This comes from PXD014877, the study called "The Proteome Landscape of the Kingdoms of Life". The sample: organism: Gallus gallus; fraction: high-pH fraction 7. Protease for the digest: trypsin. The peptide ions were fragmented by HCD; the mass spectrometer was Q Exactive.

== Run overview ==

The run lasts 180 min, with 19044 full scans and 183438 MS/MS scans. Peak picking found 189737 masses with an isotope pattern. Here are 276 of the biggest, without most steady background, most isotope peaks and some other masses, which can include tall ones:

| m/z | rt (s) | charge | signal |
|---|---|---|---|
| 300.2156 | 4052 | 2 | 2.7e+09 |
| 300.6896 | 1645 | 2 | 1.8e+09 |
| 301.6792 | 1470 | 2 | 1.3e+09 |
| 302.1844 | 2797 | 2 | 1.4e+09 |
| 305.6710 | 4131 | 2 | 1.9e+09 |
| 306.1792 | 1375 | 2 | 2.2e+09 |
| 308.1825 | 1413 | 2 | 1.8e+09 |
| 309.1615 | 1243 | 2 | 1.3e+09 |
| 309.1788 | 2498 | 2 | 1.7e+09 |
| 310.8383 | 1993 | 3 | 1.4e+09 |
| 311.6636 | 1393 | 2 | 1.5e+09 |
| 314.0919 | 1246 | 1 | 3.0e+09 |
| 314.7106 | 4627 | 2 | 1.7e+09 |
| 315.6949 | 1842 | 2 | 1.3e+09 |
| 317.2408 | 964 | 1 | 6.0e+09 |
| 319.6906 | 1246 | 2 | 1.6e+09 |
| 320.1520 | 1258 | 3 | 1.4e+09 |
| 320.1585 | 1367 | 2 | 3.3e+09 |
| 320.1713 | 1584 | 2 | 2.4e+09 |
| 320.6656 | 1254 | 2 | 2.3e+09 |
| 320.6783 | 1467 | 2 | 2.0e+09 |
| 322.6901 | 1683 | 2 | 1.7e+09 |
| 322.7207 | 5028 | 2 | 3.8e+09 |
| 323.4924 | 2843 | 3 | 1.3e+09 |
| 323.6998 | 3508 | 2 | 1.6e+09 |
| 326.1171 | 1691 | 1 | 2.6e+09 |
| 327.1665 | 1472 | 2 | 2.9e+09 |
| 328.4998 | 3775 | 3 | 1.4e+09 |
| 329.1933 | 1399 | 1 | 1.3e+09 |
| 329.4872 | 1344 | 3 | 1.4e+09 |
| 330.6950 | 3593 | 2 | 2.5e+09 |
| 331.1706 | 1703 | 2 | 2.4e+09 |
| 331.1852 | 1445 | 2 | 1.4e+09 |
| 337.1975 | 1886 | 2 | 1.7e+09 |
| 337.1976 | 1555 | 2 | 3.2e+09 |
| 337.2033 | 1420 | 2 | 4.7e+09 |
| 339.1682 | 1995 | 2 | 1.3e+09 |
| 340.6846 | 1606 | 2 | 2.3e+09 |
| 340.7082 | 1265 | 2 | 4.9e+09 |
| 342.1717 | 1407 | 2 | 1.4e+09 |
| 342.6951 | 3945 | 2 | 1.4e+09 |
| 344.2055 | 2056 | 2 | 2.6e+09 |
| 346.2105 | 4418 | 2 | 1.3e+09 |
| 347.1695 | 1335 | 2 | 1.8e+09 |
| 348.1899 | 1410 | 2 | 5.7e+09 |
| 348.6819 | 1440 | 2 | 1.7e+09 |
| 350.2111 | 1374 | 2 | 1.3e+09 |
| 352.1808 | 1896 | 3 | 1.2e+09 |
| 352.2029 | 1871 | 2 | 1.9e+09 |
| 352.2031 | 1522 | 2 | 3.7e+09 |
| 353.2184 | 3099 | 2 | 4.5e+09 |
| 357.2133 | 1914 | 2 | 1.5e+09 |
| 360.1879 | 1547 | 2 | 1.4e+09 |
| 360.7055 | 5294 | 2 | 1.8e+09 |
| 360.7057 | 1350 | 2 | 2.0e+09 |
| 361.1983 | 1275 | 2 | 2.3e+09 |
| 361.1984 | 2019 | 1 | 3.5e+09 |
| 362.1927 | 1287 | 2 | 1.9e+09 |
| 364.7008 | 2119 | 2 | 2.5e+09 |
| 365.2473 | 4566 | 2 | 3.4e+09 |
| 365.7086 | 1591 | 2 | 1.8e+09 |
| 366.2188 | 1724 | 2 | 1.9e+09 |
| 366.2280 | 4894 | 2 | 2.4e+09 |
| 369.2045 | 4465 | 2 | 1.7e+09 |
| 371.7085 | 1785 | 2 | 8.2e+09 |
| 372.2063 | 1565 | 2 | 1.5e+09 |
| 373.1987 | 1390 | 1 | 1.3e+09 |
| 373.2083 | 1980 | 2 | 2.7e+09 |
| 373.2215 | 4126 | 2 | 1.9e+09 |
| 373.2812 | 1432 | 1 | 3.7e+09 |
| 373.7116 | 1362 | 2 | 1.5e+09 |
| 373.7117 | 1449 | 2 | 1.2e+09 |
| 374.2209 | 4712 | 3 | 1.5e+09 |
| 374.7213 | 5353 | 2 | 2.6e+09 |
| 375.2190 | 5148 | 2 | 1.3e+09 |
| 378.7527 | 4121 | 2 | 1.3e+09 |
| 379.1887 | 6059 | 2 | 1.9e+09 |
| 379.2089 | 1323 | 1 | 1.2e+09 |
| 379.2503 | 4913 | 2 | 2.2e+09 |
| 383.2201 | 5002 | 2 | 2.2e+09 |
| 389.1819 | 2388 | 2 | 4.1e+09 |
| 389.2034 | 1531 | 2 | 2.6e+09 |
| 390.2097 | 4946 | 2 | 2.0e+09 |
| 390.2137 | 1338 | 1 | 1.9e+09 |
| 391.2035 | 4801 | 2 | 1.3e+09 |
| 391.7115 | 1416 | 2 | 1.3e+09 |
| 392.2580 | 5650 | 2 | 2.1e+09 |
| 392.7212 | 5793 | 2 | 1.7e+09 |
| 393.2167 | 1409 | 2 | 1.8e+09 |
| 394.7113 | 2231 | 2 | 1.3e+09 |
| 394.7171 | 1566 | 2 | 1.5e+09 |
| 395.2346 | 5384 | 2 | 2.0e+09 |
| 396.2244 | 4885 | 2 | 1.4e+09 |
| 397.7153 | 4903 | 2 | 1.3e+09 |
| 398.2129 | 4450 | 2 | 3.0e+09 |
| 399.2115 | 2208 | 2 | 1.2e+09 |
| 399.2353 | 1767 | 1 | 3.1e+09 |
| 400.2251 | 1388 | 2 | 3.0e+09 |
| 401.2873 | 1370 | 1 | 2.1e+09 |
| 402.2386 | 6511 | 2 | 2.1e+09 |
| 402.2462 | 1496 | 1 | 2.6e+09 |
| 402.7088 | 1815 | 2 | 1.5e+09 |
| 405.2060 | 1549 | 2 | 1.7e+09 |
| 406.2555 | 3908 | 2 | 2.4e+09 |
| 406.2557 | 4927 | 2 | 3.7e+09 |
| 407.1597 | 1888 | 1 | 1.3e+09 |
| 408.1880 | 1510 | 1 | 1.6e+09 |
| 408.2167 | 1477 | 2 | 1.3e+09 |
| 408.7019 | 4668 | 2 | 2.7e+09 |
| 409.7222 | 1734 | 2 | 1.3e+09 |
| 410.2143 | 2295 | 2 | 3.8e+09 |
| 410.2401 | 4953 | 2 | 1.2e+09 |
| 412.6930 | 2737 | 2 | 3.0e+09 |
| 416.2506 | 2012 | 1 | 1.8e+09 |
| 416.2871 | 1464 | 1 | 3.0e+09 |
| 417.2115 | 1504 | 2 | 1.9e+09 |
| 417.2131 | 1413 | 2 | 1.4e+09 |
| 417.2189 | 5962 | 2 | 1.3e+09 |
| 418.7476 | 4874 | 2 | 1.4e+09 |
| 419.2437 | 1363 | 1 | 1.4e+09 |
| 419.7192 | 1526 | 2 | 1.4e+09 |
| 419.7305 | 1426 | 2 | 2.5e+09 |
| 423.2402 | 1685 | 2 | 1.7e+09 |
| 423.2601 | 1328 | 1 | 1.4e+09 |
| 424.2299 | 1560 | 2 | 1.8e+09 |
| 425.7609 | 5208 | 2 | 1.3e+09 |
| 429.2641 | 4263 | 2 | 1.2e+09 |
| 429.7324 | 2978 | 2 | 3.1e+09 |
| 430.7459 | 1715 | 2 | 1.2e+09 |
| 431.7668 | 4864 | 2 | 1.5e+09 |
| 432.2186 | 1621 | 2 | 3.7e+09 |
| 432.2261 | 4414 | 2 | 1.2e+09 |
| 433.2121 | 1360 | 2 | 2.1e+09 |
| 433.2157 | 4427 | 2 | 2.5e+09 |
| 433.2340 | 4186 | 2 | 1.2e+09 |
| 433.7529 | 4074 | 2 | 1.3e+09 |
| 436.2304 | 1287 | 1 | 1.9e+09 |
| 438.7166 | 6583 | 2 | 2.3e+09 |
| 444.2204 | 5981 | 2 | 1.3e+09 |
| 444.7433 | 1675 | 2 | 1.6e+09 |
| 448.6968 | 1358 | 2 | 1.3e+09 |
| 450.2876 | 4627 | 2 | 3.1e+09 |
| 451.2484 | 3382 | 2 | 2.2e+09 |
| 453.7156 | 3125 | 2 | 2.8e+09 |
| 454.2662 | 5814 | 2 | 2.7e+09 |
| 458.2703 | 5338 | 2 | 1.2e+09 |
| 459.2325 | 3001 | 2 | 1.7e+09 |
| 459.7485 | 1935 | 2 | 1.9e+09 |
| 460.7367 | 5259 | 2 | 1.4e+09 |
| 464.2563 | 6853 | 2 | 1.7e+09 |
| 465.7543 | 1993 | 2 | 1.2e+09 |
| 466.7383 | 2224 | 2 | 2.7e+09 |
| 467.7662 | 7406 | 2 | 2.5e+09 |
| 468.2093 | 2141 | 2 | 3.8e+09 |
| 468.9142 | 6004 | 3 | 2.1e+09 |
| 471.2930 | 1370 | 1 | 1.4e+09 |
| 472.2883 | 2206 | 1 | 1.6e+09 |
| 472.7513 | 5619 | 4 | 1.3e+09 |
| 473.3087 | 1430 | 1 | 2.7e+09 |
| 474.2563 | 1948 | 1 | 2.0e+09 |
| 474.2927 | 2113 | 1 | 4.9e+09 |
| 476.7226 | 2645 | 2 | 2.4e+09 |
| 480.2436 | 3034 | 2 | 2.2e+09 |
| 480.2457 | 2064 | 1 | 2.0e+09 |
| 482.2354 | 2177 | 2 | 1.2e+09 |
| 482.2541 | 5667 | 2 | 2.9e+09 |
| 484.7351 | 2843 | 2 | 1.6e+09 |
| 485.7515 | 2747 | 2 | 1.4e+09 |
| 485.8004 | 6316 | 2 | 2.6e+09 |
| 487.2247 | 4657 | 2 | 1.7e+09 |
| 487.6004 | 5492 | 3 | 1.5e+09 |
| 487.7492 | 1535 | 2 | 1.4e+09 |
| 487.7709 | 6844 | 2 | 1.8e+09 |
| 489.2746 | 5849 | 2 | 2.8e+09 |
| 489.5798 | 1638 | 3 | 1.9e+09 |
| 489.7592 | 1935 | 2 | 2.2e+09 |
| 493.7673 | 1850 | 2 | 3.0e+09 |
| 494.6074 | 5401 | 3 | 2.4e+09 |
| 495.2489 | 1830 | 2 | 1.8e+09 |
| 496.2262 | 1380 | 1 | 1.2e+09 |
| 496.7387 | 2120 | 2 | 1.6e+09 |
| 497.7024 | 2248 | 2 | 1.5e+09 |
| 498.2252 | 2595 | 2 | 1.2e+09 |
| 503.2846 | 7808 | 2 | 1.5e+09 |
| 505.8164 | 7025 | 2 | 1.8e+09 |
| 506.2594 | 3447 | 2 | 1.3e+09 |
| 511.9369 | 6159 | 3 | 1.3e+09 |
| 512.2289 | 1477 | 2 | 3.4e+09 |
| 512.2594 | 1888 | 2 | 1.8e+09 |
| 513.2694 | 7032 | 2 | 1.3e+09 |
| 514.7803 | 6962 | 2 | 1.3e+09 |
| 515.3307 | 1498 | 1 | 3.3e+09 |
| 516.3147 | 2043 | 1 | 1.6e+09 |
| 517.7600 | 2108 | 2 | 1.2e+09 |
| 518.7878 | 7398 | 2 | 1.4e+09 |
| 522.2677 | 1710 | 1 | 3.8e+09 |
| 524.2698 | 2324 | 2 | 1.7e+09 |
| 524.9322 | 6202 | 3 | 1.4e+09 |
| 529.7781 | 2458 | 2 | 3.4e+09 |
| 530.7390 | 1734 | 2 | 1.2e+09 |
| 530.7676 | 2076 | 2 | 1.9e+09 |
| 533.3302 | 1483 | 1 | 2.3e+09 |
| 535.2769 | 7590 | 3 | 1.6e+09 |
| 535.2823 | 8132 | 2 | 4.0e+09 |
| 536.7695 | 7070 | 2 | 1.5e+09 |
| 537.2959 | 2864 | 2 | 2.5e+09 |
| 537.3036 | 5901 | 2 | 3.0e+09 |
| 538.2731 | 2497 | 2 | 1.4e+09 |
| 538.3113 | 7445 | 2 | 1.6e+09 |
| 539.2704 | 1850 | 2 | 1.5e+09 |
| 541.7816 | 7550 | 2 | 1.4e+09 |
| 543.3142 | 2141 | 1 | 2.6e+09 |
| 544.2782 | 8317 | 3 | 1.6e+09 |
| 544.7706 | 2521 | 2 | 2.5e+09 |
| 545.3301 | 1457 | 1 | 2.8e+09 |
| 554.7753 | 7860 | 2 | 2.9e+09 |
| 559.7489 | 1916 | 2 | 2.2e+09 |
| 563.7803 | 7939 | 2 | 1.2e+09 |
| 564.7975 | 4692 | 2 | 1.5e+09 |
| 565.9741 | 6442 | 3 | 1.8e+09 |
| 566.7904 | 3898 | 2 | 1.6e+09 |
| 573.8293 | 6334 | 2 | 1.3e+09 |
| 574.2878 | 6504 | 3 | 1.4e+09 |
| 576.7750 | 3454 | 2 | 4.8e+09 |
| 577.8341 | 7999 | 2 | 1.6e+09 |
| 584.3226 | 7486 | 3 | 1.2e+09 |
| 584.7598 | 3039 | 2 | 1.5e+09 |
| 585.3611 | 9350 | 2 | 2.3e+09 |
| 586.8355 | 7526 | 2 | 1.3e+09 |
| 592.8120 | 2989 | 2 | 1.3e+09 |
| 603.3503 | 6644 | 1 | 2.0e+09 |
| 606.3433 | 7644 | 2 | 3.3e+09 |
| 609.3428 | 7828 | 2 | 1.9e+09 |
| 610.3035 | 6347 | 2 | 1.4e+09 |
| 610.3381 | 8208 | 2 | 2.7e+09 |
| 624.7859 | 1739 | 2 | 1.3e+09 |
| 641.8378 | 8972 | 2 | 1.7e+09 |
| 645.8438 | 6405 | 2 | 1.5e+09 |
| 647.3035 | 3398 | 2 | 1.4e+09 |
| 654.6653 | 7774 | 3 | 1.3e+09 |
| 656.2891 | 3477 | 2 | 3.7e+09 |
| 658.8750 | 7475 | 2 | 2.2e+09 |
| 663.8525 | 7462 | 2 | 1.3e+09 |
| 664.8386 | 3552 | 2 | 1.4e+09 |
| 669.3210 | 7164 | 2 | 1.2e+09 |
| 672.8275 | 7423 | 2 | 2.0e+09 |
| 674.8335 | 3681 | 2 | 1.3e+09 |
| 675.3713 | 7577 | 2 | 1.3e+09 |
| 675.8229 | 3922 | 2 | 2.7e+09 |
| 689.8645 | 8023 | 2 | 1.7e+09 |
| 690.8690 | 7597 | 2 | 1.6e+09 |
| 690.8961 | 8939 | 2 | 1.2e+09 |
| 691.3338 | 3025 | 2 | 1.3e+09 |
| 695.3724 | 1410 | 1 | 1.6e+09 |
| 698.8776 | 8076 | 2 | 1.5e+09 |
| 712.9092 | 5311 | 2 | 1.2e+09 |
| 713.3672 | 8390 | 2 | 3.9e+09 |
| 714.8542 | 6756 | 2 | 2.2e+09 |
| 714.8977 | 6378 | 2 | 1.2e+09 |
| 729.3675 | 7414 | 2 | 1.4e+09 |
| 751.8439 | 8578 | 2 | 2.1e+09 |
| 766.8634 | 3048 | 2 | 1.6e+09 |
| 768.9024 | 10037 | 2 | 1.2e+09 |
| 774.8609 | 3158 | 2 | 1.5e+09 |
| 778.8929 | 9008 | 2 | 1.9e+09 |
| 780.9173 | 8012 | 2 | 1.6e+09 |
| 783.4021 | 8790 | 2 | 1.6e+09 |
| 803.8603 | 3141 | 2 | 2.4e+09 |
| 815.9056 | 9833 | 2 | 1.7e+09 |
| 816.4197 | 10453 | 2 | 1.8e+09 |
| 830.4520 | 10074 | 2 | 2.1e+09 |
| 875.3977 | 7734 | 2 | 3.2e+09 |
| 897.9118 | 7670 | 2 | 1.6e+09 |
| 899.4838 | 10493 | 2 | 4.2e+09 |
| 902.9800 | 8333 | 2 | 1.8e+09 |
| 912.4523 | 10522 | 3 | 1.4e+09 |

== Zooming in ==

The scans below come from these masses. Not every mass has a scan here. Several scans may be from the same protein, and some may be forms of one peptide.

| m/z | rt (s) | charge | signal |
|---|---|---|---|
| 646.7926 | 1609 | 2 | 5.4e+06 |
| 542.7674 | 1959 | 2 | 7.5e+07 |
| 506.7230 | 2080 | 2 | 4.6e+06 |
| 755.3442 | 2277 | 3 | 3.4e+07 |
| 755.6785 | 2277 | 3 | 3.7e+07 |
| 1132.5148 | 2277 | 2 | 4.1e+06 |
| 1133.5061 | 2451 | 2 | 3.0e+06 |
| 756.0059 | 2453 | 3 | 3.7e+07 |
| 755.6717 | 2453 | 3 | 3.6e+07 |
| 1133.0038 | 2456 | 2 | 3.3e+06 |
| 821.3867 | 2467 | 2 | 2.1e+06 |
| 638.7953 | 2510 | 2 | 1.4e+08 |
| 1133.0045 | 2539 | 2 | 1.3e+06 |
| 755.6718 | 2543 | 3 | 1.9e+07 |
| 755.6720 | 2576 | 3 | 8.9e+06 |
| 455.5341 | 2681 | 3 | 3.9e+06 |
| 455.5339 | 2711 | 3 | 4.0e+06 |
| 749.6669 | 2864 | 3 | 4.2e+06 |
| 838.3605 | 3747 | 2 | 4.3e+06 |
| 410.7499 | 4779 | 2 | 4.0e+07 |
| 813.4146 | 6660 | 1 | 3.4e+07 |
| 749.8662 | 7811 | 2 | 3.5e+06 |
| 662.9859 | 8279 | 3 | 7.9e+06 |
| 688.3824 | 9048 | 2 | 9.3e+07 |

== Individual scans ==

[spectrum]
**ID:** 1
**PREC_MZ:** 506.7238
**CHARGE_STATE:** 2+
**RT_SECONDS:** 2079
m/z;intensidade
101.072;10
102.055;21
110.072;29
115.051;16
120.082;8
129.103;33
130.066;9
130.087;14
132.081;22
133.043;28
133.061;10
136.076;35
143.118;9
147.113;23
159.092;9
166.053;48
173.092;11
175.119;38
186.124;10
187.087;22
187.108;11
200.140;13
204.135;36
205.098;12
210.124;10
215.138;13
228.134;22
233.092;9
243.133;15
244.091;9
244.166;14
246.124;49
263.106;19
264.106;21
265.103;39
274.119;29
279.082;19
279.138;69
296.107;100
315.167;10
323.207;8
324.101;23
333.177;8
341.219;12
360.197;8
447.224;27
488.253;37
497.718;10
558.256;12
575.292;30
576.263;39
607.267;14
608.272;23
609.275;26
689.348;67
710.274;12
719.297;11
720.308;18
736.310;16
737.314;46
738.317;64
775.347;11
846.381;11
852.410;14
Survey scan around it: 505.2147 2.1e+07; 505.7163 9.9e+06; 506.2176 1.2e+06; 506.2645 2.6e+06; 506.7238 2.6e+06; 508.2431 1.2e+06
Annotated peaks:
102.06	immonium E
129.10	y1-H2O+
130.09	y1-NH3+
133.04	a1+
136.08	immonium Y
147.11	y1+
186.12	y2-H2O+
187.11	y2-NH3+
204.14	y2+
296.11	a2+
315.17	y3-H2O+
324.10	b2+
333.18	y3+
447.22	y4+
497.72	precursor-H2O++
558.26	y5-H2O+
576.26	y5+
689.35	y6+
852.41	y7+
What it could be: {"C(+57.02)YIENEGK": "99%"}

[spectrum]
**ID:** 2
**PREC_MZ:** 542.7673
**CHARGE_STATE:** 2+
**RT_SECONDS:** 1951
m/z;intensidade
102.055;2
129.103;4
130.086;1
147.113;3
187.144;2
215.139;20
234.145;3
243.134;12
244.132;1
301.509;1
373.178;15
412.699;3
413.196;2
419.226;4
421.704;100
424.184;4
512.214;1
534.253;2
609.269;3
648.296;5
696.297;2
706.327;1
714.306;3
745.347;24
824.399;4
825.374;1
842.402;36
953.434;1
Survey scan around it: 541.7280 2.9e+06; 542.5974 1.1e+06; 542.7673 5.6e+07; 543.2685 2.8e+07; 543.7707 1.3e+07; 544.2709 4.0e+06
Annotated peaks:
102.06	immonium E
129.10	y1-H2O+
130.09	y1-NH3+
147.11	y1+
215.14	a2+
234.15	y2+
243.13	b2+
373.18	y7++
412.70	y8-H2O++
413.20	y8-NH3++
419.23	y4+
421.70	y8++
424.18	int(PPND)
512.21	int(PNDGQ)
534.25	y5+
648.30	y6+
745.35	y7+
824.40	y8-H2O+
825.37	y8-NH3+
842.40	y8+
953.43	y9-H2O+
What it could be: {"IEPPNDGQSK": "99%"}

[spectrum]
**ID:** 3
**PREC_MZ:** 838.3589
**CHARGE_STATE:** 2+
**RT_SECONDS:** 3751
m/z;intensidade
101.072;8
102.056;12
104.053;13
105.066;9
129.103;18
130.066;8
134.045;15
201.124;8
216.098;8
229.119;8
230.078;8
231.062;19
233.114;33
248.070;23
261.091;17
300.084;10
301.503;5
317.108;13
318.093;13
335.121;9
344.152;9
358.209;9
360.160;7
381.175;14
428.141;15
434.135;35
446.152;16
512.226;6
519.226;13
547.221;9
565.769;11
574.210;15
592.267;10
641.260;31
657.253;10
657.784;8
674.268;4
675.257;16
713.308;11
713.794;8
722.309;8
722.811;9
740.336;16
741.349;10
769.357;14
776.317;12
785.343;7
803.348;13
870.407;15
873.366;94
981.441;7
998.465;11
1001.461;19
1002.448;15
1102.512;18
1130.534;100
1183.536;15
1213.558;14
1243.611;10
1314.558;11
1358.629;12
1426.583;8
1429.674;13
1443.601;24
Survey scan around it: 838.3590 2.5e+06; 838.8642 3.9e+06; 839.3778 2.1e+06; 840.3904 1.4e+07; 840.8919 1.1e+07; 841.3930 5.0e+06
Annotated peaks:
101.07	immonium Q
102.06	immonium E
104.05	immonium M
134.05	y1+
201.12	int(EV-CO)
216.10	int(SQ)
229.12	int(EV)
231.06	b2+
233.11	y2+
261.09	int(EM)
300.08	b3-H2O+
318.09	b3+
344.15	y3-H2O+
358.21	int(QTK)
360.16	int(MEV)
381.18	int(PPGE)
428.14	b4-H2O+
446.15	b4+
519.23	b10-NH3++
574.21	b5+
592.27	b11++
641.26	int(PPGEME)
657.25	b6-H2O+
657.78	b12++
675.26	b6+
713.31	b13-H2O++
713.79	b13-NH3++
722.31	b13++
722.81	b13++ iso1
776.32	y7+
785.34	b7-H2O+
803.35	b7+
873.37	y8+
1001.46	y9+
1102.51	y10+
1183.54	b11+
1213.56	y11-NH3+
1314.56	b12+
1358.63	y12+
1426.58	b13-NH3+
1443.60	b13+
What it could be: {"DN(+0.98)SQQTKPPGEMEVD": "95%"}

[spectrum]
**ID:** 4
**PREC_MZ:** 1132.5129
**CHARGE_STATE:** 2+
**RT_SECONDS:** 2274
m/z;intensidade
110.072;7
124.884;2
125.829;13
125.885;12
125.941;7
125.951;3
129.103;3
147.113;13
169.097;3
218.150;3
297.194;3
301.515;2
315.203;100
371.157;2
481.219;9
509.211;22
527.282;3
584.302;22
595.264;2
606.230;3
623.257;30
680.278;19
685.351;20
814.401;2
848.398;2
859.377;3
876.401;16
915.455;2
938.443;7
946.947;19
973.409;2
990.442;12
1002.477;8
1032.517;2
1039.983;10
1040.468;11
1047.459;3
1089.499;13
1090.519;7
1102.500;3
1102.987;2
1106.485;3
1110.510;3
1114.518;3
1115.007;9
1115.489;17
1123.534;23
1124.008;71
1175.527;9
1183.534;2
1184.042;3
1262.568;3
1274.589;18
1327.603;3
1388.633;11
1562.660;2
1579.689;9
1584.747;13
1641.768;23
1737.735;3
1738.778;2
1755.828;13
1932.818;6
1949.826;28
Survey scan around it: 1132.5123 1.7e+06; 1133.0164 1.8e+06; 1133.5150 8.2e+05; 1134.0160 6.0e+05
Annotated peaks:
110.07	immonium H
129.10	y1-H2O+
147.11	y1+
169.10	int(PA)
218.15	y2+
297.19	y3-H2O+
315.20	y3+
371.16	int(TGPD)
481.22	a5+
509.21	b5+
527.28	y5+
584.30	y6+
595.26	a6+
606.23	b6-NH3+
623.26	b6+
680.28	b7+
685.35	y7+
814.40	y8+
848.40	a9+
859.38	b9-NH3+
876.40	b9+
915.46	y9+
938.44	y19-NH3++
946.95	y19++
973.41	b10-NH3+
990.44	b10+
1002.48	y10+
1039.98	y21++
1047.46	b11+
1089.50	y11+
1124.01	precursor-NH3++
1175.53	b12+
1262.57	b13+
1274.59	y13+
1388.63	y14+
1562.66	b16-NH3+
1579.69	b16+
1584.75	y16+
1641.77	y17+
1737.74	b18+
1738.78	y18-NH3+
1755.83	y18+
1932.82	b20-NH3+
1949.83	b20+
What it could be: {"ANGEHNGPVNGQSSTETGPDPAK": "99%"}

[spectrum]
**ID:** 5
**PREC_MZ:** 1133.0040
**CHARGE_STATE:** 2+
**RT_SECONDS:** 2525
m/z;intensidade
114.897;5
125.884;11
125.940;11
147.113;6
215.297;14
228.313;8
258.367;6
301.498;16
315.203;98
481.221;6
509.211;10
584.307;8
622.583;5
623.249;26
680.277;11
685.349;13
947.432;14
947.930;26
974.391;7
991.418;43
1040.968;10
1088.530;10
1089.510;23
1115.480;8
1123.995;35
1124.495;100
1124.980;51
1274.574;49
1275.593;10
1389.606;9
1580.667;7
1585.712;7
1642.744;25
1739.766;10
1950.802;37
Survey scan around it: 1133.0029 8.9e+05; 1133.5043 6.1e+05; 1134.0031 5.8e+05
Compared with scan 4, the neutral mass is about 0.98 Da heavier. Shared peaks include scan 4's b6+, b7+, y1+, y3+, y6+, y7+, y11+ and y13+. Moved by the same mass: scan 4's b10+ to 991.42, b16+ to 1580.67, b20+ to 1950.80, y14+ to 1389.61, y16+ to 1585.71.
Annotated peaks:
147.11	y1+
315.20	y3+
509.21	b5+
584.31	y6+
623.25	b6+
680.28	b7+
685.35	y7+
947.43	y19++
947.93	y19++ iso1
974.39	b10-NH3+
991.42	b10+
1089.51	y11+
1124.00	precursor-H2O++
1124.50	precursor-NH3++
1274.57	y13+
1389.61	y14+
1580.67	b16+
1585.71	y16+
1642.74	y17+
1739.77	y18-NH3+
1950.80	b20+
What it could be: {"ANGEHNGPVN(+0.98)GQSSTETGPDPAK": "99%"}

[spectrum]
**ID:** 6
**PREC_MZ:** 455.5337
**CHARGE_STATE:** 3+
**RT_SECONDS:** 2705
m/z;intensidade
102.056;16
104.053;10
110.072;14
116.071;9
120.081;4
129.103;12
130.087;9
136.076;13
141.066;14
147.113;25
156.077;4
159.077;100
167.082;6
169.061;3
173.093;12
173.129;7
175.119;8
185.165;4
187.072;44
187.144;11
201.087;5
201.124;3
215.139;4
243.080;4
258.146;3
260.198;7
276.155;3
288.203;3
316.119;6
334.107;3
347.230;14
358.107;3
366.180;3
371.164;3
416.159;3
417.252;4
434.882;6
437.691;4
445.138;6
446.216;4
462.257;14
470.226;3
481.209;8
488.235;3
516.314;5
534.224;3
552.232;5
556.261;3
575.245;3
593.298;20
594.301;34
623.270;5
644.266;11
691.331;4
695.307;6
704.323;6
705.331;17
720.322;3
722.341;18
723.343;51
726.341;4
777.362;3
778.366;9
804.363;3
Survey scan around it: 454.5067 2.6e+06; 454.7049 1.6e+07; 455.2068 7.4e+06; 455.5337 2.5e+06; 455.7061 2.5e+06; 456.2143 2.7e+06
Annotated peaks:
102.06	immonium E
104.05	immonium M
110.07	immonium H
129.10	y1-H2O+
130.09	y1-NH3+
136.08	immonium Y
147.11	y1+
258.15	y2-H2O+
276.16	y2+
371.16	b6++
416.16	b3+
488.24	y4-CH4SO+
534.22	y4-H2O+
552.23	y4+
623.27	y5+
644.27	b5+
720.32	y6+
What it could be: {"YDHLDPAEM(+15.99)EK at M+1": "90%"}

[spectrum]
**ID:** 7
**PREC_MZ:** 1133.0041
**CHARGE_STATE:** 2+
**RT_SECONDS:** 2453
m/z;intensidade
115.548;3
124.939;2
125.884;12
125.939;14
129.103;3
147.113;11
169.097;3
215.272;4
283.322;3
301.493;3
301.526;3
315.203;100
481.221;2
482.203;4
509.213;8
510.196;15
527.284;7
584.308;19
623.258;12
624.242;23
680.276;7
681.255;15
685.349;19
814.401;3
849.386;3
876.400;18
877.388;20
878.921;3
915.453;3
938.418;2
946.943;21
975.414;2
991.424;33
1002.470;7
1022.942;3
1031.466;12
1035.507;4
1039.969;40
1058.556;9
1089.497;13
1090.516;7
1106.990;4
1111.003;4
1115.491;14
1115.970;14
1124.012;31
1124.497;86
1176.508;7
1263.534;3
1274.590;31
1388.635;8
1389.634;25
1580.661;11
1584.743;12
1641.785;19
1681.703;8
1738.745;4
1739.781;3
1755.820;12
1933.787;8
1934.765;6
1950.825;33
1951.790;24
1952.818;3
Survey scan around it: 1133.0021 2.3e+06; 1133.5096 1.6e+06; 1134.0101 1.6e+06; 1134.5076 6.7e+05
The same precursor as scan 5. A modification may sit on another residue here, which would move the fragments between the two sites. Recurring here: that scan's b16+, b20+, y1+, y3+, y6+, y7+, y11+ and y13+.
Annotated peaks:
129.10	y1-H2O+
147.11	y1+
169.10	int(PA)
315.20	y3+
482.20	a5+
510.20	b5+
527.28	y5+
584.31	y6+
623.26	b13-H2O++
624.24	b6+
681.26	b7+
685.35	y7+
814.40	y8+
849.39	a9+
877.39	b9+
915.45	y9+
938.42	y19-NH3++
946.94	y19++
991.42	b10+
1002.47	y10+
1031.47	y21-NH3++
1039.97	y21++
1089.50	y11+
1124.01	precursor-H2O++
1124.50	precursor-NH3++
1176.51	b12+
1263.53	b13+
1274.59	y13+
1388.64	y14+
1580.66	b16+
1584.74	y16+
1641.79	y17+
1681.70	b17+
1738.75	b18+
1755.82	y18+
1933.79	b20-NH3+
1950.83	b20+
What it could be: {"AN(+0.98)GEHNGPVNGQSSTETGPDPAK": "98%"}

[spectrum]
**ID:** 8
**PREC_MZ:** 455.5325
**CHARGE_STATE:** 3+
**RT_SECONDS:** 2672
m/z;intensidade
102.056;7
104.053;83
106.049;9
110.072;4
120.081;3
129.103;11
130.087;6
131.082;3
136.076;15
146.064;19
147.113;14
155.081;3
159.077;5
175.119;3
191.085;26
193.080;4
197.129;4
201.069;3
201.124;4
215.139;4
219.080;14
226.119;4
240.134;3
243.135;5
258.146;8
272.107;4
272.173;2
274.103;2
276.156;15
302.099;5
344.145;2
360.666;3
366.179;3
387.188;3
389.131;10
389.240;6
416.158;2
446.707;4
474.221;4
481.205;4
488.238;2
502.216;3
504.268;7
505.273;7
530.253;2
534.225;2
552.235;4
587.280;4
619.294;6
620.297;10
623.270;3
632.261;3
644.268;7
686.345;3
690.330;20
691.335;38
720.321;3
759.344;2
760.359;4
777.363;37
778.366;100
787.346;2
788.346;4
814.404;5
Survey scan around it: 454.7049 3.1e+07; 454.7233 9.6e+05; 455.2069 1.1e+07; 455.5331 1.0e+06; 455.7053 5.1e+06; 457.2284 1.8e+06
Annotated peaks:
102.06	immonium E
104.05	immonium M
110.07	immonium H
129.10	y1-H2O+
130.09	y1-NH3+
136.08	immonium Y
147.11	y1+
258.15	y2-H2O+
276.16	y2+
360.67	y6++
366.18	int(DHL)
416.16	b3+
481.21	int(DHLD)
488.24	y4-CH4SO+
534.23	y4-H2O+
552.24	y4+
623.27	y5+
644.27	b5+
720.32	y6+
What it could be: {"YDHLDPAEM(+15.99)EK at M+1": "85%"}

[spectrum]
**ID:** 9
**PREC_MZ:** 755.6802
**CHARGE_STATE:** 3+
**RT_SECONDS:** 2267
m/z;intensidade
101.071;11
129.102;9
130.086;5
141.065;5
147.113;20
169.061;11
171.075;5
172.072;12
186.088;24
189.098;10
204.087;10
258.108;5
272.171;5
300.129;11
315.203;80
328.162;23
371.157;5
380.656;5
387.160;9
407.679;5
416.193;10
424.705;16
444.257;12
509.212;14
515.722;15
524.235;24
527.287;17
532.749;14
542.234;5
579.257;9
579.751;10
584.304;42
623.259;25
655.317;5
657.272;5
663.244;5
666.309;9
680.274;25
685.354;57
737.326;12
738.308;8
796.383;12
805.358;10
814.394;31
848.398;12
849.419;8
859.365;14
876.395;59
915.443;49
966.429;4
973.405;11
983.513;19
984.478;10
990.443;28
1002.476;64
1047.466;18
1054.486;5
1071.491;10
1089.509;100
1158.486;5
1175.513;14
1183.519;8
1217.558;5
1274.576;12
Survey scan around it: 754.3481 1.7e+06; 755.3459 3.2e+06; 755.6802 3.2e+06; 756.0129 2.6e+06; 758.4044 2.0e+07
Annotated peaks:
101.07	immonium Q
129.10	y1-H2O+
130.09	y1-NH3+
147.11	y1+
169.06	b2-NH3+
172.07	int(NG)
186.09	b2+
300.13	int(NGQ)
315.20	y3+
371.16	int(TGPD)
380.66	b8-NH3++
387.16	int(NGQS)
509.21	b5+
515.72	b11-NH3++
524.24	b11++
527.29	y5+
579.26	b12-H2O++
579.75	b12-NH3++
584.30	y6+
623.26	b6+
663.24	b7-NH3+
680.27	b7+
685.35	y7+
796.38	y8-H2O+
814.39	y8+
848.40	a9+
859.37	b9-NH3+
876.40	b9+
915.44	y9+
973.41	b10-NH3+
984.48	y10-H2O+
990.44	b10+
1002.48	y10+
1047.47	b11+
1071.49	y11-H2O+
1089.51	y11+
1158.49	b12-NH3+
1175.51	b12+
1217.56	y12+
1274.58	y13+
What it could be: {"ANGEHNGPVNGQSSTETGPDPAK at M+1": "99%"}

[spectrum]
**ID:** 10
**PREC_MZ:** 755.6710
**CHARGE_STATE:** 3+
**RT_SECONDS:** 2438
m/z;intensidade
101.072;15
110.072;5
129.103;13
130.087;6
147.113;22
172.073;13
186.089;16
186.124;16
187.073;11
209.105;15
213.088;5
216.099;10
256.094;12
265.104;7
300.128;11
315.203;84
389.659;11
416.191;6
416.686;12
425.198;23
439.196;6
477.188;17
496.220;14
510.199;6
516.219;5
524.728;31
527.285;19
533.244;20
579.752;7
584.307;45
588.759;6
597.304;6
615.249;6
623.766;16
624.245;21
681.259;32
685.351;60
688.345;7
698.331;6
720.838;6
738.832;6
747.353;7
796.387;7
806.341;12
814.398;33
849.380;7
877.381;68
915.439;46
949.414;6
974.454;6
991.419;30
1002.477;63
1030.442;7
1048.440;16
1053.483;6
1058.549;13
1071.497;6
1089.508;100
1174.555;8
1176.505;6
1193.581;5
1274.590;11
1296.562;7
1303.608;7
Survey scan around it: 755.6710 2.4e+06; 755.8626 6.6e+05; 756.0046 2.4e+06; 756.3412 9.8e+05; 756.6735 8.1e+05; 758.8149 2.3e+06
The same neutral mass as scan 5, in a different charge state. A modification may sit on another residue here, which would move the fragments between the two sites. Shared peaks include scan 5's b10+, y1+, y3+, y6+, y7+, y11+ and y13+.
Annotated peaks:
101.07	immonium Q
110.07	immonium H
129.10	y1-H2O+
130.09	y1-NH3+
147.11	y1+
172.07	int(NG)
186.09	int(GQ)
187.07	b2+
213.09	int(PD)
216.10	a3+
315.20	y3+
389.66	b8++
439.20	b9++
496.22	b10++
510.20	b5+
516.22	b11-NH3++
524.73	b11++
527.29	y5+
579.75	b12-H2O++
584.31	y6+
588.76	b12++
623.77	b13-NH3++
624.25	b6+
681.26	b7+
685.35	y7+
796.39	y8-H2O+
814.40	y8+
877.38	b9+
915.44	y9+
991.42	b10+
1002.48	y10+
1030.44	b11-H2O+
1048.44	b11+
1071.50	y11-H2O+
1089.51	y11+
1176.51	b12+
1274.59	y13+
What it could be: {"AN(+0.98)GEHNGPVNGQSSTETGPDPAK": "75%", "ANGEHN(+0.98)GPVNGQSSTETGPDPAK": "15%"}
The fragments leave the site open.

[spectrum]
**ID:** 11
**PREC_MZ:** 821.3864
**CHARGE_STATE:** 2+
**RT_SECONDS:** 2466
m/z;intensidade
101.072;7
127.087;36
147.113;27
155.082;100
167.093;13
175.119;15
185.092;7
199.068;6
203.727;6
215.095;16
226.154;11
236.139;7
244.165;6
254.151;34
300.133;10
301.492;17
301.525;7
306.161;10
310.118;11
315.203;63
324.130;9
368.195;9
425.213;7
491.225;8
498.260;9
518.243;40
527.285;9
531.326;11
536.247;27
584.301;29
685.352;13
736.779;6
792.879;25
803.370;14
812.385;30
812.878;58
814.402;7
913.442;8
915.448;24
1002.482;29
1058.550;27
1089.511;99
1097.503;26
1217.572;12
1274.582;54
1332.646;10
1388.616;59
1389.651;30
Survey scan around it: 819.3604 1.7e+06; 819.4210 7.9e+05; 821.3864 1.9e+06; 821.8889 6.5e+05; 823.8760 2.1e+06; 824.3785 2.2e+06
Compared with scan 4, this peptide measures about 622.25 Da lighter. Shared peaks include that scan's y6+, y7+, y8+, y9+, y10+, y11+, y13+ and y14+. Moved by the same mass: that scan's b9+ to 254.15 (b3+ here), b10+ to 368.20 (b4+ here), b11+ to 425.21 (b5+ here).
Annotated peaks:
101.07	immonium Q
127.09	a2+
147.11	y1+
155.08	b2+
226.15	a3+
236.14	b3-H2O+
254.15	b3+
300.13	int(NGQ)
315.20	y3+
368.20	b4+
425.21	b5+
527.29	y5+
536.25	b6-NH3+
584.30	y6+
685.35	y7+
792.88	y16++
812.39	precursor-H2O++
812.88	precursor-NH3++
814.40	y8+
915.45	y9+
1002.48	y10+
1089.51	y11+
1097.50	b12-H2O+
1217.57	y12+
1274.58	y13+
1388.62	y14+
What it could be: {"GPVNGQSSTETGPDPAK": "99%"}

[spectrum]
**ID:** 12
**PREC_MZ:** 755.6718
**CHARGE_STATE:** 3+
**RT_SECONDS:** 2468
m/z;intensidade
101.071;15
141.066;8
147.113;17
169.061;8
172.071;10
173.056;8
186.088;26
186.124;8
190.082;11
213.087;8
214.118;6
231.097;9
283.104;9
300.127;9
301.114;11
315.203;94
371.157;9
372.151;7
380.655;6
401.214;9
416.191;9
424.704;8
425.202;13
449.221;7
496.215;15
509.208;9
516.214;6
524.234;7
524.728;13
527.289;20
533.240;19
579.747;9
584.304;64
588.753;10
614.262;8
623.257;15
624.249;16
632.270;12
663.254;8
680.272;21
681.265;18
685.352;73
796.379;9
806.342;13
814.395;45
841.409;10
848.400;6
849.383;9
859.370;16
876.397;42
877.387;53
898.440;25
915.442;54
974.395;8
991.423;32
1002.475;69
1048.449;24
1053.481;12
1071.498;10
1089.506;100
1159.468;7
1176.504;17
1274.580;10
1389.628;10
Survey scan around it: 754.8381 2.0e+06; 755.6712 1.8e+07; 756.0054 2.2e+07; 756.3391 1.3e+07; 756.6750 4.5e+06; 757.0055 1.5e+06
Same neutral mass as scan 7, in a different charge state and at about the same time. A modification may sit on another residue here, which would move the fragments between the two sites. Recurring here: scan 7's y3+, y6+, y7+, y8+, y9+, y10+, y11+ and y13+.
Annotated peaks:
101.07	immonium Q
147.11	y1+
169.06	b2-NH3+
172.07	int(NG)
173.06	int(N(+0.98)G)
186.09	b2+
213.09	int(PD)
231.10	int(TE)
283.10	int(NGE-H2O)
301.11	int(NGE)
315.20	y3+
371.16	int(TGPD)
372.15	b4+
380.66	b8-NH3++
449.22	y9-H2O++
496.22	b10++
509.21	b5+
516.21	b11-NH3++
524.73	b11++
579.75	b12-H2O++
584.30	y6+
588.75	b12++
623.26	b6+
632.27	b13++
663.25	b7-NH3+
680.27	b7+
685.35	y7+
796.38	y8-H2O+
814.40	y8+
848.40	a9+
859.37	b9-NH3+
876.40	b9+
915.44	y9+
974.40	b10-NH3+
991.42	b10+
1002.48	y10+
1048.45	b11+
1071.50	y11-H2O+
1089.51	y11+
1159.47	b12-NH3+
1176.50	b12+
1274.58	y13+
What it could be: {"ANGEHNGPVN(+0.98)GQSSTETGPDPAK": "65%", "ANGEHN(+0.98)GPVNGQSSTETGPDPAK": "30%"}
The fragments leave the site open.

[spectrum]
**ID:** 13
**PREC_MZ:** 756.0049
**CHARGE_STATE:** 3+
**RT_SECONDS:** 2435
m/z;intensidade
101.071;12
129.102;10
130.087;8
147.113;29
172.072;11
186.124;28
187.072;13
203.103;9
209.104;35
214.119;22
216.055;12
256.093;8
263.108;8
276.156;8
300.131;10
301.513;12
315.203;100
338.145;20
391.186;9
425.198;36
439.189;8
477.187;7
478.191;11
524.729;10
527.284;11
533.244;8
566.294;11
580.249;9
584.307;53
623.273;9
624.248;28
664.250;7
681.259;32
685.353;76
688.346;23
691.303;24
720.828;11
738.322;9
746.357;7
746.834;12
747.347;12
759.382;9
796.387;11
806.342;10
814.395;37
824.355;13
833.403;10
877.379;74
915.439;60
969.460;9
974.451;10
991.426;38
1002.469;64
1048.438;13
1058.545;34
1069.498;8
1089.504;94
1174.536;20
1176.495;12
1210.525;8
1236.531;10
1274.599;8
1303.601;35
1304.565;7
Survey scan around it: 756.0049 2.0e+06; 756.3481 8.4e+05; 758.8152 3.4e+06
Annotated peaks:
101.07	immonium Q
129.10	y1-H2O+
130.09	y1-NH3+
147.11	y1+
172.07	int(NG)
186.12	int(VN-CO)
187.07	b2+
214.12	int(VN)
300.13	int(NGQ)
315.20	y3+
439.19	b9++
524.73	b11++
527.28	y5+
566.29	y6-H2O+
580.25	b12-NH3++
584.31	y6+
623.27	b13-H2O++
624.25	b6+
681.26	b7+
685.35	y7+
796.39	y8-H2O+
814.40	y8+
877.38	b9+
915.44	y9+
991.43	b10+
1002.47	y10+
1048.44	b11+
1089.50	y11+
1176.50	b12+
1274.60	y13+
What it could be: {"AN(+0.98)GEHNGPVNGQSSTETGPDPAK at M+1": "90%"}

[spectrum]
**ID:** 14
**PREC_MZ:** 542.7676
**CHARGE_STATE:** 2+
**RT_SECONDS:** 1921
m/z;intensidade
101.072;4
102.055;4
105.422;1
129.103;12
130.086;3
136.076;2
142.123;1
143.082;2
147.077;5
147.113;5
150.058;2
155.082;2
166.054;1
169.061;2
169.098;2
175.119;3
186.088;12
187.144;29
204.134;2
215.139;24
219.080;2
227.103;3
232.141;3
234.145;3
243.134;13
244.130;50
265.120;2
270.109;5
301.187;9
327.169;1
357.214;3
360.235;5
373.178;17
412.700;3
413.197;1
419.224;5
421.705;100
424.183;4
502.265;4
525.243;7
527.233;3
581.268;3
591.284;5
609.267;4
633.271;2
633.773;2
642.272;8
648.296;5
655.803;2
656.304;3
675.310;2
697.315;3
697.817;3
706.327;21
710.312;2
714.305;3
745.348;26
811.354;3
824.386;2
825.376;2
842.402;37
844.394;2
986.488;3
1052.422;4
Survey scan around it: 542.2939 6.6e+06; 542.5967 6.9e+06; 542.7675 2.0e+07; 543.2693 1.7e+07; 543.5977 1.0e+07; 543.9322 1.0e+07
The same precursor as scan 2. The peaks in common include scan 2's y1+, y2+, y4+, y6+, y7+, y7++, y8+ and y8++.
Annotated peaks:
101.07	immonium Q
102.06	immonium E
129.10	y1-H2O+
130.09	y1-NH3+
147.11	y1+
186.09	int(GQ)
215.14	a2+
227.10	int(EP)
234.15	y2+
243.13	b2+
373.18	y7++
412.70	y8-H2O++
419.22	y4+
421.71	y8++
424.18	int(PPND)
609.27	int(PPNDGQ)
648.30	y6+
745.35	y7+
824.39	y8-H2O+
825.38	y8-NH3+
842.40	y8+
What it could be: {"IEPPNDGQSK": "99%"}

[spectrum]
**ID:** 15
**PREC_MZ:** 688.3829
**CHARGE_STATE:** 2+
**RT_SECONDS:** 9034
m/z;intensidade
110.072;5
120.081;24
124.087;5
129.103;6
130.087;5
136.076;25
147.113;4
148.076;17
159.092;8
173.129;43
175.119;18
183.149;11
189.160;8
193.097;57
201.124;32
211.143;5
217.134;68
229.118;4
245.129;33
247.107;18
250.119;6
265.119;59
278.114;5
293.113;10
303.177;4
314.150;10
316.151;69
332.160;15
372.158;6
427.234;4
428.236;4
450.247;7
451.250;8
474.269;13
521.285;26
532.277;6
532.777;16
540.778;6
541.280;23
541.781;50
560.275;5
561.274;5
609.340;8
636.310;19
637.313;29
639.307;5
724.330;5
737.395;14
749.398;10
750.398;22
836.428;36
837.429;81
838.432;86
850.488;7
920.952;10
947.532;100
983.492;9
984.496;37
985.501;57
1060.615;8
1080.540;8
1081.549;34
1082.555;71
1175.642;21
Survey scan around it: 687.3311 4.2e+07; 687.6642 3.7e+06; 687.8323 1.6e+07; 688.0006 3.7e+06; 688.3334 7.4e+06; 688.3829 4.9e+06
Annotated peaks:
136.08	immonium Y
173.13	a2+
175.12	y1+
201.12	b2+
316.15	b3+
474.27	y8++
609.34	y5+
737.40	y6+
750.40	b7-NH3+
947.53	y8+
1060.62	y9+
1175.64	y10+
What it could be: {"SIDLPIQASLYR": "99%"}
Looks chimeric with: EYPFSLDAFQR (2+, m/z 686.83): b2+ 293.11, y2+ 303.18, y3+ 450.25, y4+ 521.29, y5+ 636.31, y6+ 749.40, y7+ 836.43, y8+ 983.49

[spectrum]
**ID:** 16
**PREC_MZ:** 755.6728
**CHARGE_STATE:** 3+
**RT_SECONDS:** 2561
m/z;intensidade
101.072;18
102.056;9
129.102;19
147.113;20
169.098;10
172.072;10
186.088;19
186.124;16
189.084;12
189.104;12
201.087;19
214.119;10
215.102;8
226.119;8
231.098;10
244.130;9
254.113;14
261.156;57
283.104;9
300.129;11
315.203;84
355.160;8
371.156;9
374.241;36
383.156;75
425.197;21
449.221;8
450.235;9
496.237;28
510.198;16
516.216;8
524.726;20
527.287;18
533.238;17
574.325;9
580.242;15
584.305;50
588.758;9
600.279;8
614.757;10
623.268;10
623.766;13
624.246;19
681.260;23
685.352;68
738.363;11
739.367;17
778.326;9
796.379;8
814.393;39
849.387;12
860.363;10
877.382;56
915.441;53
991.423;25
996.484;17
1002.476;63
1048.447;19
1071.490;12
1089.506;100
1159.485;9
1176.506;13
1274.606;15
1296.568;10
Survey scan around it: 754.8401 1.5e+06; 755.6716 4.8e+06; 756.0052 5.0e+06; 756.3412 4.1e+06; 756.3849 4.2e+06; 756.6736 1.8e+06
Annotated peaks:
101.07	immonium Q
102.06	immonium E
129.10	y1-H2O+
147.11	y1+
169.10	int(PA)
172.07	int(NG)
186.09	b2+
186.12	int(VN-CO)
214.12	int(VN)
231.10	int(TE)
300.13	int(NGQ)
315.20	y3+
371.16	int(TGPD)
449.22	y9-H2O++
516.22	b11-NH3++
524.73	b11++
527.29	y5+
580.24	b12-NH3++
584.31	y6+
588.76	b12++
600.28	y12-H2O++
623.27	b13-H2O++
623.77	b13-NH3++
624.25	b6+
681.26	b7+
685.35	y7+
796.38	y8-H2O+
814.39	y8+
849.39	a9+
860.36	b9-NH3+
877.38	b9+
915.44	y9+
991.42	b10+
1002.48	y10+
1048.45	b11+
1071.49	y11-H2O+
1089.51	y11+
1159.49	b12-NH3+
1176.51	b12+
What it could be: {"ANGEHN(+0.98)GPVNGQSSTETGPDPAK": "45%", "AN(+0.98)GEHNGPVNGQSSTETGPDPAK": "30%"}
The fragments leave the site open.

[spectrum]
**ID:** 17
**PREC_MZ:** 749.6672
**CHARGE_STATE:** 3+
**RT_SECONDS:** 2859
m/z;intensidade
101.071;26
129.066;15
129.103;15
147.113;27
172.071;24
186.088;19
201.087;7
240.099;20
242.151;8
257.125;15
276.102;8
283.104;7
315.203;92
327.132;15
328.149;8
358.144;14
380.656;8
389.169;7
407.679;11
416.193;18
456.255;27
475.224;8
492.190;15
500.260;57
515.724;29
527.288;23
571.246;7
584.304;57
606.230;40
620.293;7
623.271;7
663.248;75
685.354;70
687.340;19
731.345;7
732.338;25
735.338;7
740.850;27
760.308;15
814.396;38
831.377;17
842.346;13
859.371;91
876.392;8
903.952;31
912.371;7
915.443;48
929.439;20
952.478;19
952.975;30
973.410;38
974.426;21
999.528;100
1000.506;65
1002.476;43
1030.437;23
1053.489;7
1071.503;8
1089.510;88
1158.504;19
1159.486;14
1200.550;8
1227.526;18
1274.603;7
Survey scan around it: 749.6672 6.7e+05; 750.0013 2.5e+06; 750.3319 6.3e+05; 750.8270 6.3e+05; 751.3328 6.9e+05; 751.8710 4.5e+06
Annotated peaks: no assignments
What it could be: no confident match

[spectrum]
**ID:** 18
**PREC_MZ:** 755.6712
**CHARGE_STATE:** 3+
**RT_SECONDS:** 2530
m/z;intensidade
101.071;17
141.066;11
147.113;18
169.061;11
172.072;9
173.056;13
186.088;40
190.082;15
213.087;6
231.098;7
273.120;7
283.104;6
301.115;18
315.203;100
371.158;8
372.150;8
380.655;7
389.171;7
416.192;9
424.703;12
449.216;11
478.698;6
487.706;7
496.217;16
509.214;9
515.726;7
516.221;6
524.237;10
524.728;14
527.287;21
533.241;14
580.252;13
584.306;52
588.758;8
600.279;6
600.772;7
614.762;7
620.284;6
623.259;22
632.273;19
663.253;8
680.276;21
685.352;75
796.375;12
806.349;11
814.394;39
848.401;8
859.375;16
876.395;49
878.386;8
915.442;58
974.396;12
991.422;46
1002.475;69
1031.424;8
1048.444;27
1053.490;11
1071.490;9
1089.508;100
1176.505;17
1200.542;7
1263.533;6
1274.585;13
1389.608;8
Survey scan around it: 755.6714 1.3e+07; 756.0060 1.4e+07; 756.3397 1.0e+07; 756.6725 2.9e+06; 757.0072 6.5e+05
Same neutral mass as scan 5, in a different charge state and at about the same time. The peaks in common include scan 5's b10+, y1+, y3+, y6+, y7+, y11+, y13+ and y14+.
Annotated peaks:
101.07	immonium Q
147.11	y1+
169.06	b2-NH3+
172.07	int(NG)
173.06	int(N(+0.98)G)
186.09	b2+
213.09	int(PD)
231.10	int(TE)
273.12	int(GQS)
283.10	int(NGE-H2O)
301.12	int(NGE)
315.20	y3+
371.16	int(TGPD)
372.15	b4+
380.66	b8-NH3++
389.17	b8++
449.22	y9-H2O++
487.71	b10-NH3++
496.22	b10++
509.21	b5+
515.73	b11-H2O++
516.22	b11-NH3++
524.73	b11++
527.29	y5+
580.25	b12-NH3++
584.31	y6+
588.76	b12++
600.28	y12-H2O++
600.77	y12-NH3++
623.26	b6+
632.27	b13++
663.25	b7-NH3+
680.28	b7+
685.35	y7+
796.38	y8-H2O+
814.39	y8+
848.40	a9+
859.38	b9-NH3+
876.40	b9+
915.44	y9+
974.40	b10-NH3+
991.42	b10+
1002.48	y10+
1031.42	b11-NH3+
1048.44	b11+
1071.49	y11-H2O+
1089.51	y11+
1176.51	b12+
1200.54	y12-NH3+
1263.53	b13+
1274.59	y13+
1389.61	y14+
What it could be: {"ANGEHNGPVN(+0.98)GQSSTETGPDPAK": "98%"}

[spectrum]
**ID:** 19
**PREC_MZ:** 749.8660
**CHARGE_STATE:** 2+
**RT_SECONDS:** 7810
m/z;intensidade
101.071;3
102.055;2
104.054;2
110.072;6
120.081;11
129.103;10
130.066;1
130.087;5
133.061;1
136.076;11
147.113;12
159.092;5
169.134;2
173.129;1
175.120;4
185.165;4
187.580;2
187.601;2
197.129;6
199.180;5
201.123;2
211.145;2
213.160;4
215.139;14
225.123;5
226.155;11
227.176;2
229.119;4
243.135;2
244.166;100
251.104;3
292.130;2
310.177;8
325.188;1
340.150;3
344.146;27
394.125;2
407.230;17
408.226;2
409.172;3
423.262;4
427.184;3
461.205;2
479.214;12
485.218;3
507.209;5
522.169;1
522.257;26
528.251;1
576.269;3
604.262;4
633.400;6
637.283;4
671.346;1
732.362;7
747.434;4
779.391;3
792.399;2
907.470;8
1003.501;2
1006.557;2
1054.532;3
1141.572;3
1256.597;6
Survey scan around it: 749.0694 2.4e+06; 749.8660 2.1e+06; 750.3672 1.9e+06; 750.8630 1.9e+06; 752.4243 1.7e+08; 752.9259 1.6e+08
Annotated peaks:
102.06	a1+
120.08	immonium F
129.10	y1-H2O+
130.09	y1-NH3+
136.08	immonium Y
147.11	y1+
215.14	a2+
225.12	b2-H2O+
243.14	b2+
310.18	y2+
325.19	int(NPI)
340.15	b3-H2O+
423.26	y3+
427.18	b4-H2O+
485.22	int(C(+57.02)NPI)
633.40	y5+
747.43	y6+
907.47	y7+
1054.53	y8+
1141.57	y9+
1256.60	y10+
What it could be: {"ELDSFC(+57.02)NPIIYK": "99%"}

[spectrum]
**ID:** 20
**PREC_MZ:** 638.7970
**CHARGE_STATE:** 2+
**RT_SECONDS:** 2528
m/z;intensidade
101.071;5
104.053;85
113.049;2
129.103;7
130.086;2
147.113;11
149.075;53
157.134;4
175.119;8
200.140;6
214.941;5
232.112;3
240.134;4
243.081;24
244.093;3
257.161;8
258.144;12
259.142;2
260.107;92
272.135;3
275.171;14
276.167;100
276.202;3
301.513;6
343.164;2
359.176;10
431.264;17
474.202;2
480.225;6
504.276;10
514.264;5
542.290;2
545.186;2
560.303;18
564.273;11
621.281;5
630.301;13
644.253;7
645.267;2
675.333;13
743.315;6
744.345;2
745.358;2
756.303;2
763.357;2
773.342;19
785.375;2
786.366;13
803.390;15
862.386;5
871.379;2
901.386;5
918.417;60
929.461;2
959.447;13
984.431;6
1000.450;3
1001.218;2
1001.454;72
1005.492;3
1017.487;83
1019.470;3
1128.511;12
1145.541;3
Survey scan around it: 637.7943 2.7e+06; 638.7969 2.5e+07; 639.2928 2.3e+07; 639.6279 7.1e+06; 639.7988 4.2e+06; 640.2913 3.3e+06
Annotated peaks:
101.07	immonium Q
104.05	immonium M
129.10	y1-H2O+
130.09	y1-NH3+
147.11	y1+
232.11	a2+
243.08	b2-NH3+
244.09	int(DQ)
257.16	y2-H2O+
258.14	y2-NH3+
260.11	b2+
275.17	y2+
343.16	int(QVD)
359.18	b3+
431.26	y4+
474.20	b4+
542.29	y5-H2O+
560.30	y5+
564.27	y10-H2O++
675.33	y6+
785.38	y7-H2O+
786.37	y7-NH3+
803.39	y7+
901.39	y8-NH3+
918.42	y8+
1000.45	y9-NH3+
1017.49	y9+
1128.51	y10-NH3+
1145.54	y10+
What it could be: {"MQVDQDEGVQK": "99%"}
Looks chimeric with: RDIEGSDIDTR (2+, m/z 638.81): y1+ 175.12, b2+ 272.14, y2+ 276.17, y4+ 504.28, b4+ 514.26, y7+ 763.36, b7+ 773.34, b9+ 1001.45, y9+ 1005.49

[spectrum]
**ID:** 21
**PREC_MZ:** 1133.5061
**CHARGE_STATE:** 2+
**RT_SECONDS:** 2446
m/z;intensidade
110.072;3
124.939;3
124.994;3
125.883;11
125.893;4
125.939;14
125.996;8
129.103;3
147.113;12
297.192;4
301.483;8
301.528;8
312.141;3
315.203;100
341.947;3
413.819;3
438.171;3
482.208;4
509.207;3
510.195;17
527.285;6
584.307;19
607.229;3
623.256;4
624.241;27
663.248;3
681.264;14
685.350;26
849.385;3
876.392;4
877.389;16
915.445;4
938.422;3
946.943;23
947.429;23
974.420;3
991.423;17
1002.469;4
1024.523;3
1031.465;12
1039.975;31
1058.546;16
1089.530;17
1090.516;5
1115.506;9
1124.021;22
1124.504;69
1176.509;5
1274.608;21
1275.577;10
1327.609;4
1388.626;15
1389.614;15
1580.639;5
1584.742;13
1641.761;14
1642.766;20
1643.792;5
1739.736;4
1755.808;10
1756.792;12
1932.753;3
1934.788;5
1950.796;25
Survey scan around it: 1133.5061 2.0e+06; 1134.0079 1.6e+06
Annotated peaks:
110.07	immonium H
129.10	y1-H2O+
147.11	y1+
297.19	y3-H2O+
315.20	y3+
438.17	int(GEHN)
510.20	b5+
527.29	y5+
584.31	y6+
623.26	b13-H2O++
624.24	b6+
663.25	b7-H2O+
681.26	b7+
685.35	y7+
849.39	a9+
877.39	b9+
915.45	y9+
938.42	y19-NH3++
946.94	y19++
991.42	b10+
1002.47	y10+
1031.47	y21-NH3++
1039.98	y21++
1124.02	precursor-H2O++
1124.50	precursor-NH3++
1176.51	b12+
1274.61	y13+
1388.63	y14+
1580.64	b16+
1584.74	y16+
1641.76	y17+
1642.77	y17+ iso1
1755.81	y18+
1950.80	b20+
What it could be: {"AN(+0.98)GEHNGPVNGQSSTETGPDPAK at M+1": "90%"}

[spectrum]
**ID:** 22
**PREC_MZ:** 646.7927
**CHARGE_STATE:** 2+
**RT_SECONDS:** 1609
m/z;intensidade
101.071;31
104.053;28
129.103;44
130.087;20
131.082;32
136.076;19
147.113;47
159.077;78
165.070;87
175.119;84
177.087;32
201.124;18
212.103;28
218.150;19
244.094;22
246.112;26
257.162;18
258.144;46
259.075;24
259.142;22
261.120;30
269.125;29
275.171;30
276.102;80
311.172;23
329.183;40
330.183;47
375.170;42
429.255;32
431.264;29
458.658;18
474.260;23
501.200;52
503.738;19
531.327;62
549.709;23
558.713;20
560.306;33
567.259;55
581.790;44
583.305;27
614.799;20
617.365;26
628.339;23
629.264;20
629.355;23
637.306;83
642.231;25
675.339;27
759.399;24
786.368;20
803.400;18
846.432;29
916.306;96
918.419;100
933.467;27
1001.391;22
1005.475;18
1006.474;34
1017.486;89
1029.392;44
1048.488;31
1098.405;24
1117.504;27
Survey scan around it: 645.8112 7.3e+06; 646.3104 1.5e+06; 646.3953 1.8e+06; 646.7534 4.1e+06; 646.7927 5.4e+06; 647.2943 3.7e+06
Compared with scan 20, the neutral mass is about 15.99 Da heavier. The peaks in common include that scan's y1+, y2+, y4+, y5+, y6+, y8+ and y9+. Moved by the same mass: that scan's b2+ to 276.10, b3+ to 375.17.
Annotated peaks:
101.07	immonium Q
104.05	immonium M
129.10	y1-H2O+
130.09	y1-NH3+
147.11	y1+
212.10	b2-CH4SO+
257.16	y2-H2O+
258.14	y2-NH3+
259.08	b2-NH3+
275.17	y2+
276.10	b2+
311.17	b3-CH4SO+
375.17	b3+
431.26	y4+
560.31	y5+
614.80	precursor-CH4SO++
675.34	y6+
786.37	y7-NH3+
918.42	y8+
1001.39	b9-NH3+
1017.49	y9+
What it could be: {"M(+15.99)QVDQDEGVQK": "99%"}
Looks chimeric with: MNDSSSSGAGGPVK (2+, m/z 647.29): y9+ 759.40, y10+ 846.43, y11+ 933.47, y12+ 1048.49

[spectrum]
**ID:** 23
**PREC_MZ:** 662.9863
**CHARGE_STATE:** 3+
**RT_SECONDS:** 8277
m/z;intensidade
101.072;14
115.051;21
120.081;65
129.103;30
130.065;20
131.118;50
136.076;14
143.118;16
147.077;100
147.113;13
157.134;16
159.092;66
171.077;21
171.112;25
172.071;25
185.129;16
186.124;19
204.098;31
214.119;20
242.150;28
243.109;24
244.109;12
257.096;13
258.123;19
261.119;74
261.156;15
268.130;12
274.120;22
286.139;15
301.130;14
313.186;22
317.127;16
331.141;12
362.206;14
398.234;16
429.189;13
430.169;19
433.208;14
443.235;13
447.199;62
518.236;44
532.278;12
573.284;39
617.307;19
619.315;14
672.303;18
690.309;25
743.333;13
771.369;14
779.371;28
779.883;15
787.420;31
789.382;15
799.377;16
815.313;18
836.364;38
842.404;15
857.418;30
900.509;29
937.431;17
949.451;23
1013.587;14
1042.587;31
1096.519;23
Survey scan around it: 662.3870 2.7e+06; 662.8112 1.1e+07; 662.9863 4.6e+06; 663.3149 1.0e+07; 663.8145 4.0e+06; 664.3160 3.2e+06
Annotated peaks:
120.08	immonium F
129.10	y1-H2O+
147.11	y1+
261.16	y2+
274.12	b2+
331.14	b3+
362.21	y3+
779.37	y12++
836.36	y7+
857.42	y14++
937.43	y15++
949.45	y8+
1096.52	y9+
What it could be: {"LC(+57.02)GVFEK(+57.02)FITEEDTNK": "65%", "LC(+57.02)GVFE(+57.02)KFITEEDTNK": "5%"}
The fragments leave the site open.

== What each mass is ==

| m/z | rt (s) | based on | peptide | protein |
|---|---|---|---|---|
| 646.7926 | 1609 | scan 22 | M(+15.99)QVDQDEGVQK | Heat shock 70 kDa protein 4L (Q5F3J8) |
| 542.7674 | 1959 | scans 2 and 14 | IEPPNDGQSK | Heat shock 70 kDa protein 4L (Q5F3J8) |
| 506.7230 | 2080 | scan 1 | C(+57.02)YIENEGK | Heat shock 70 kDa protein 4L (Q5F3J8) |
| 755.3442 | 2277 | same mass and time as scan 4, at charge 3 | ANGEHNGPVNGQSSTETGPDPAK | Heat shock 70 kDa protein 4L (Q5F3J8) |
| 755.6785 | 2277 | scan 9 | ANGEHNGPVNGQSSTETGPDPAK at M+1 | Heat shock 70 kDa protein 4L (Q5F3J8) |
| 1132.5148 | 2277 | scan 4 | ANGEHNGPVNGQSSTETGPDPAK | Heat shock 70 kDa protein 4L (Q5F3J8) |
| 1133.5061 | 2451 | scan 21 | AN(+0.98)GEHNGPVNGQSSTETGPDPAK at M+1 | Heat shock 70 kDa protein 4L (Q5F3J8) |
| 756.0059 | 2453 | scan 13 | AN(+0.98)GEHNGPVNGQSSTETGPDPAK at M+1 | Heat shock 70 kDa protein 4L (Q5F3J8) |
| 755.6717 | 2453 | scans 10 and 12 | AN(+0.98)GEHNGPVNGQSSTETGPDPAK (site uncertain) | Heat shock 70 kDa protein 4L (Q5F3J8) |
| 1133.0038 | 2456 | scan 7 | AN(+0.98)GEHNGPVNGQSSTETGPDPAK | Heat shock 70 kDa protein 4L (Q5F3J8) |
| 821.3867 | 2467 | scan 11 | GPVNGQSSTETGPDPAK | Heat shock 70 kDa protein 4L (Q5F3J8) |
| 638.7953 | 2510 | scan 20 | MQVDQDEGVQK | Heat shock 70 kDa protein 4L (Q5F3J8) |
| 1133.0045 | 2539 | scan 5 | ANGEHNGPVN(+0.98)GQSSTETGPDPAK | Heat shock 70 kDa protein 4L (Q5F3J8) |
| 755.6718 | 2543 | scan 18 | ANGEHNGPVN(+0.98)GQSSTETGPDPAK | Heat shock 70 kDa protein 4L (Q5F3J8) |
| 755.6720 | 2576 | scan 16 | ANGEHN(+0.98)GPVNGQSSTETGPDPAK (only a guess) | Heat shock 70 kDa protein 4L (Q5F3J8), if the peptide is right |
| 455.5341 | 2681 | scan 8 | YDHLDPAEM(+15.99)EK at M+1 | Heat shock 70 kDa protein 4L (Q5F3J8) |
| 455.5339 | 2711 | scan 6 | YDHLDPAEM(+15.99)EK at M+1 | Heat shock 70 kDa protein 4L (Q5F3J8) |
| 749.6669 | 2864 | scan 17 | no label | - |
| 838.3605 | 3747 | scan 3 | DN(+0.98)SQQTKPPGEMEVD | Heat shock 70 kDa protein 4L (Q5F3J8) |
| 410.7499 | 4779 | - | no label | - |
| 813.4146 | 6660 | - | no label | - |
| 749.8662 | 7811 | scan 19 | ELDSFC(+57.02)NPIIYK | Heat shock 70 kDa protein 4L (Q5F3J8) |
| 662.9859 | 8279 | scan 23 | LC(+57.02)GVFEK(+57.02)FITEEDTNK (uncertain) | Heat shock 70 kDa protein 4L (Q5F3J8), if the peptide is right |
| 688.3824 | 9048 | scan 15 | SIDLPIQASLYR | Heat shock 70 kDa protein 4L (Q5F3J8) |

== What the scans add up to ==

- Scans 1, 2, 3, 4, 5, 6, 7, 8, 9, 10, 11, 12, 13, 14, 15, 18, 19, 20, 21 and 22: 9 peptides of Heat shock 70 kDa protein 4L (RCJMB04_15d24, Q5F3J8). These scans cover residues 530-540, 582-593, 602-609, 729-739, 780-791 and 796-843 of its 843 residues. Scans 16 and 23 may belong here too.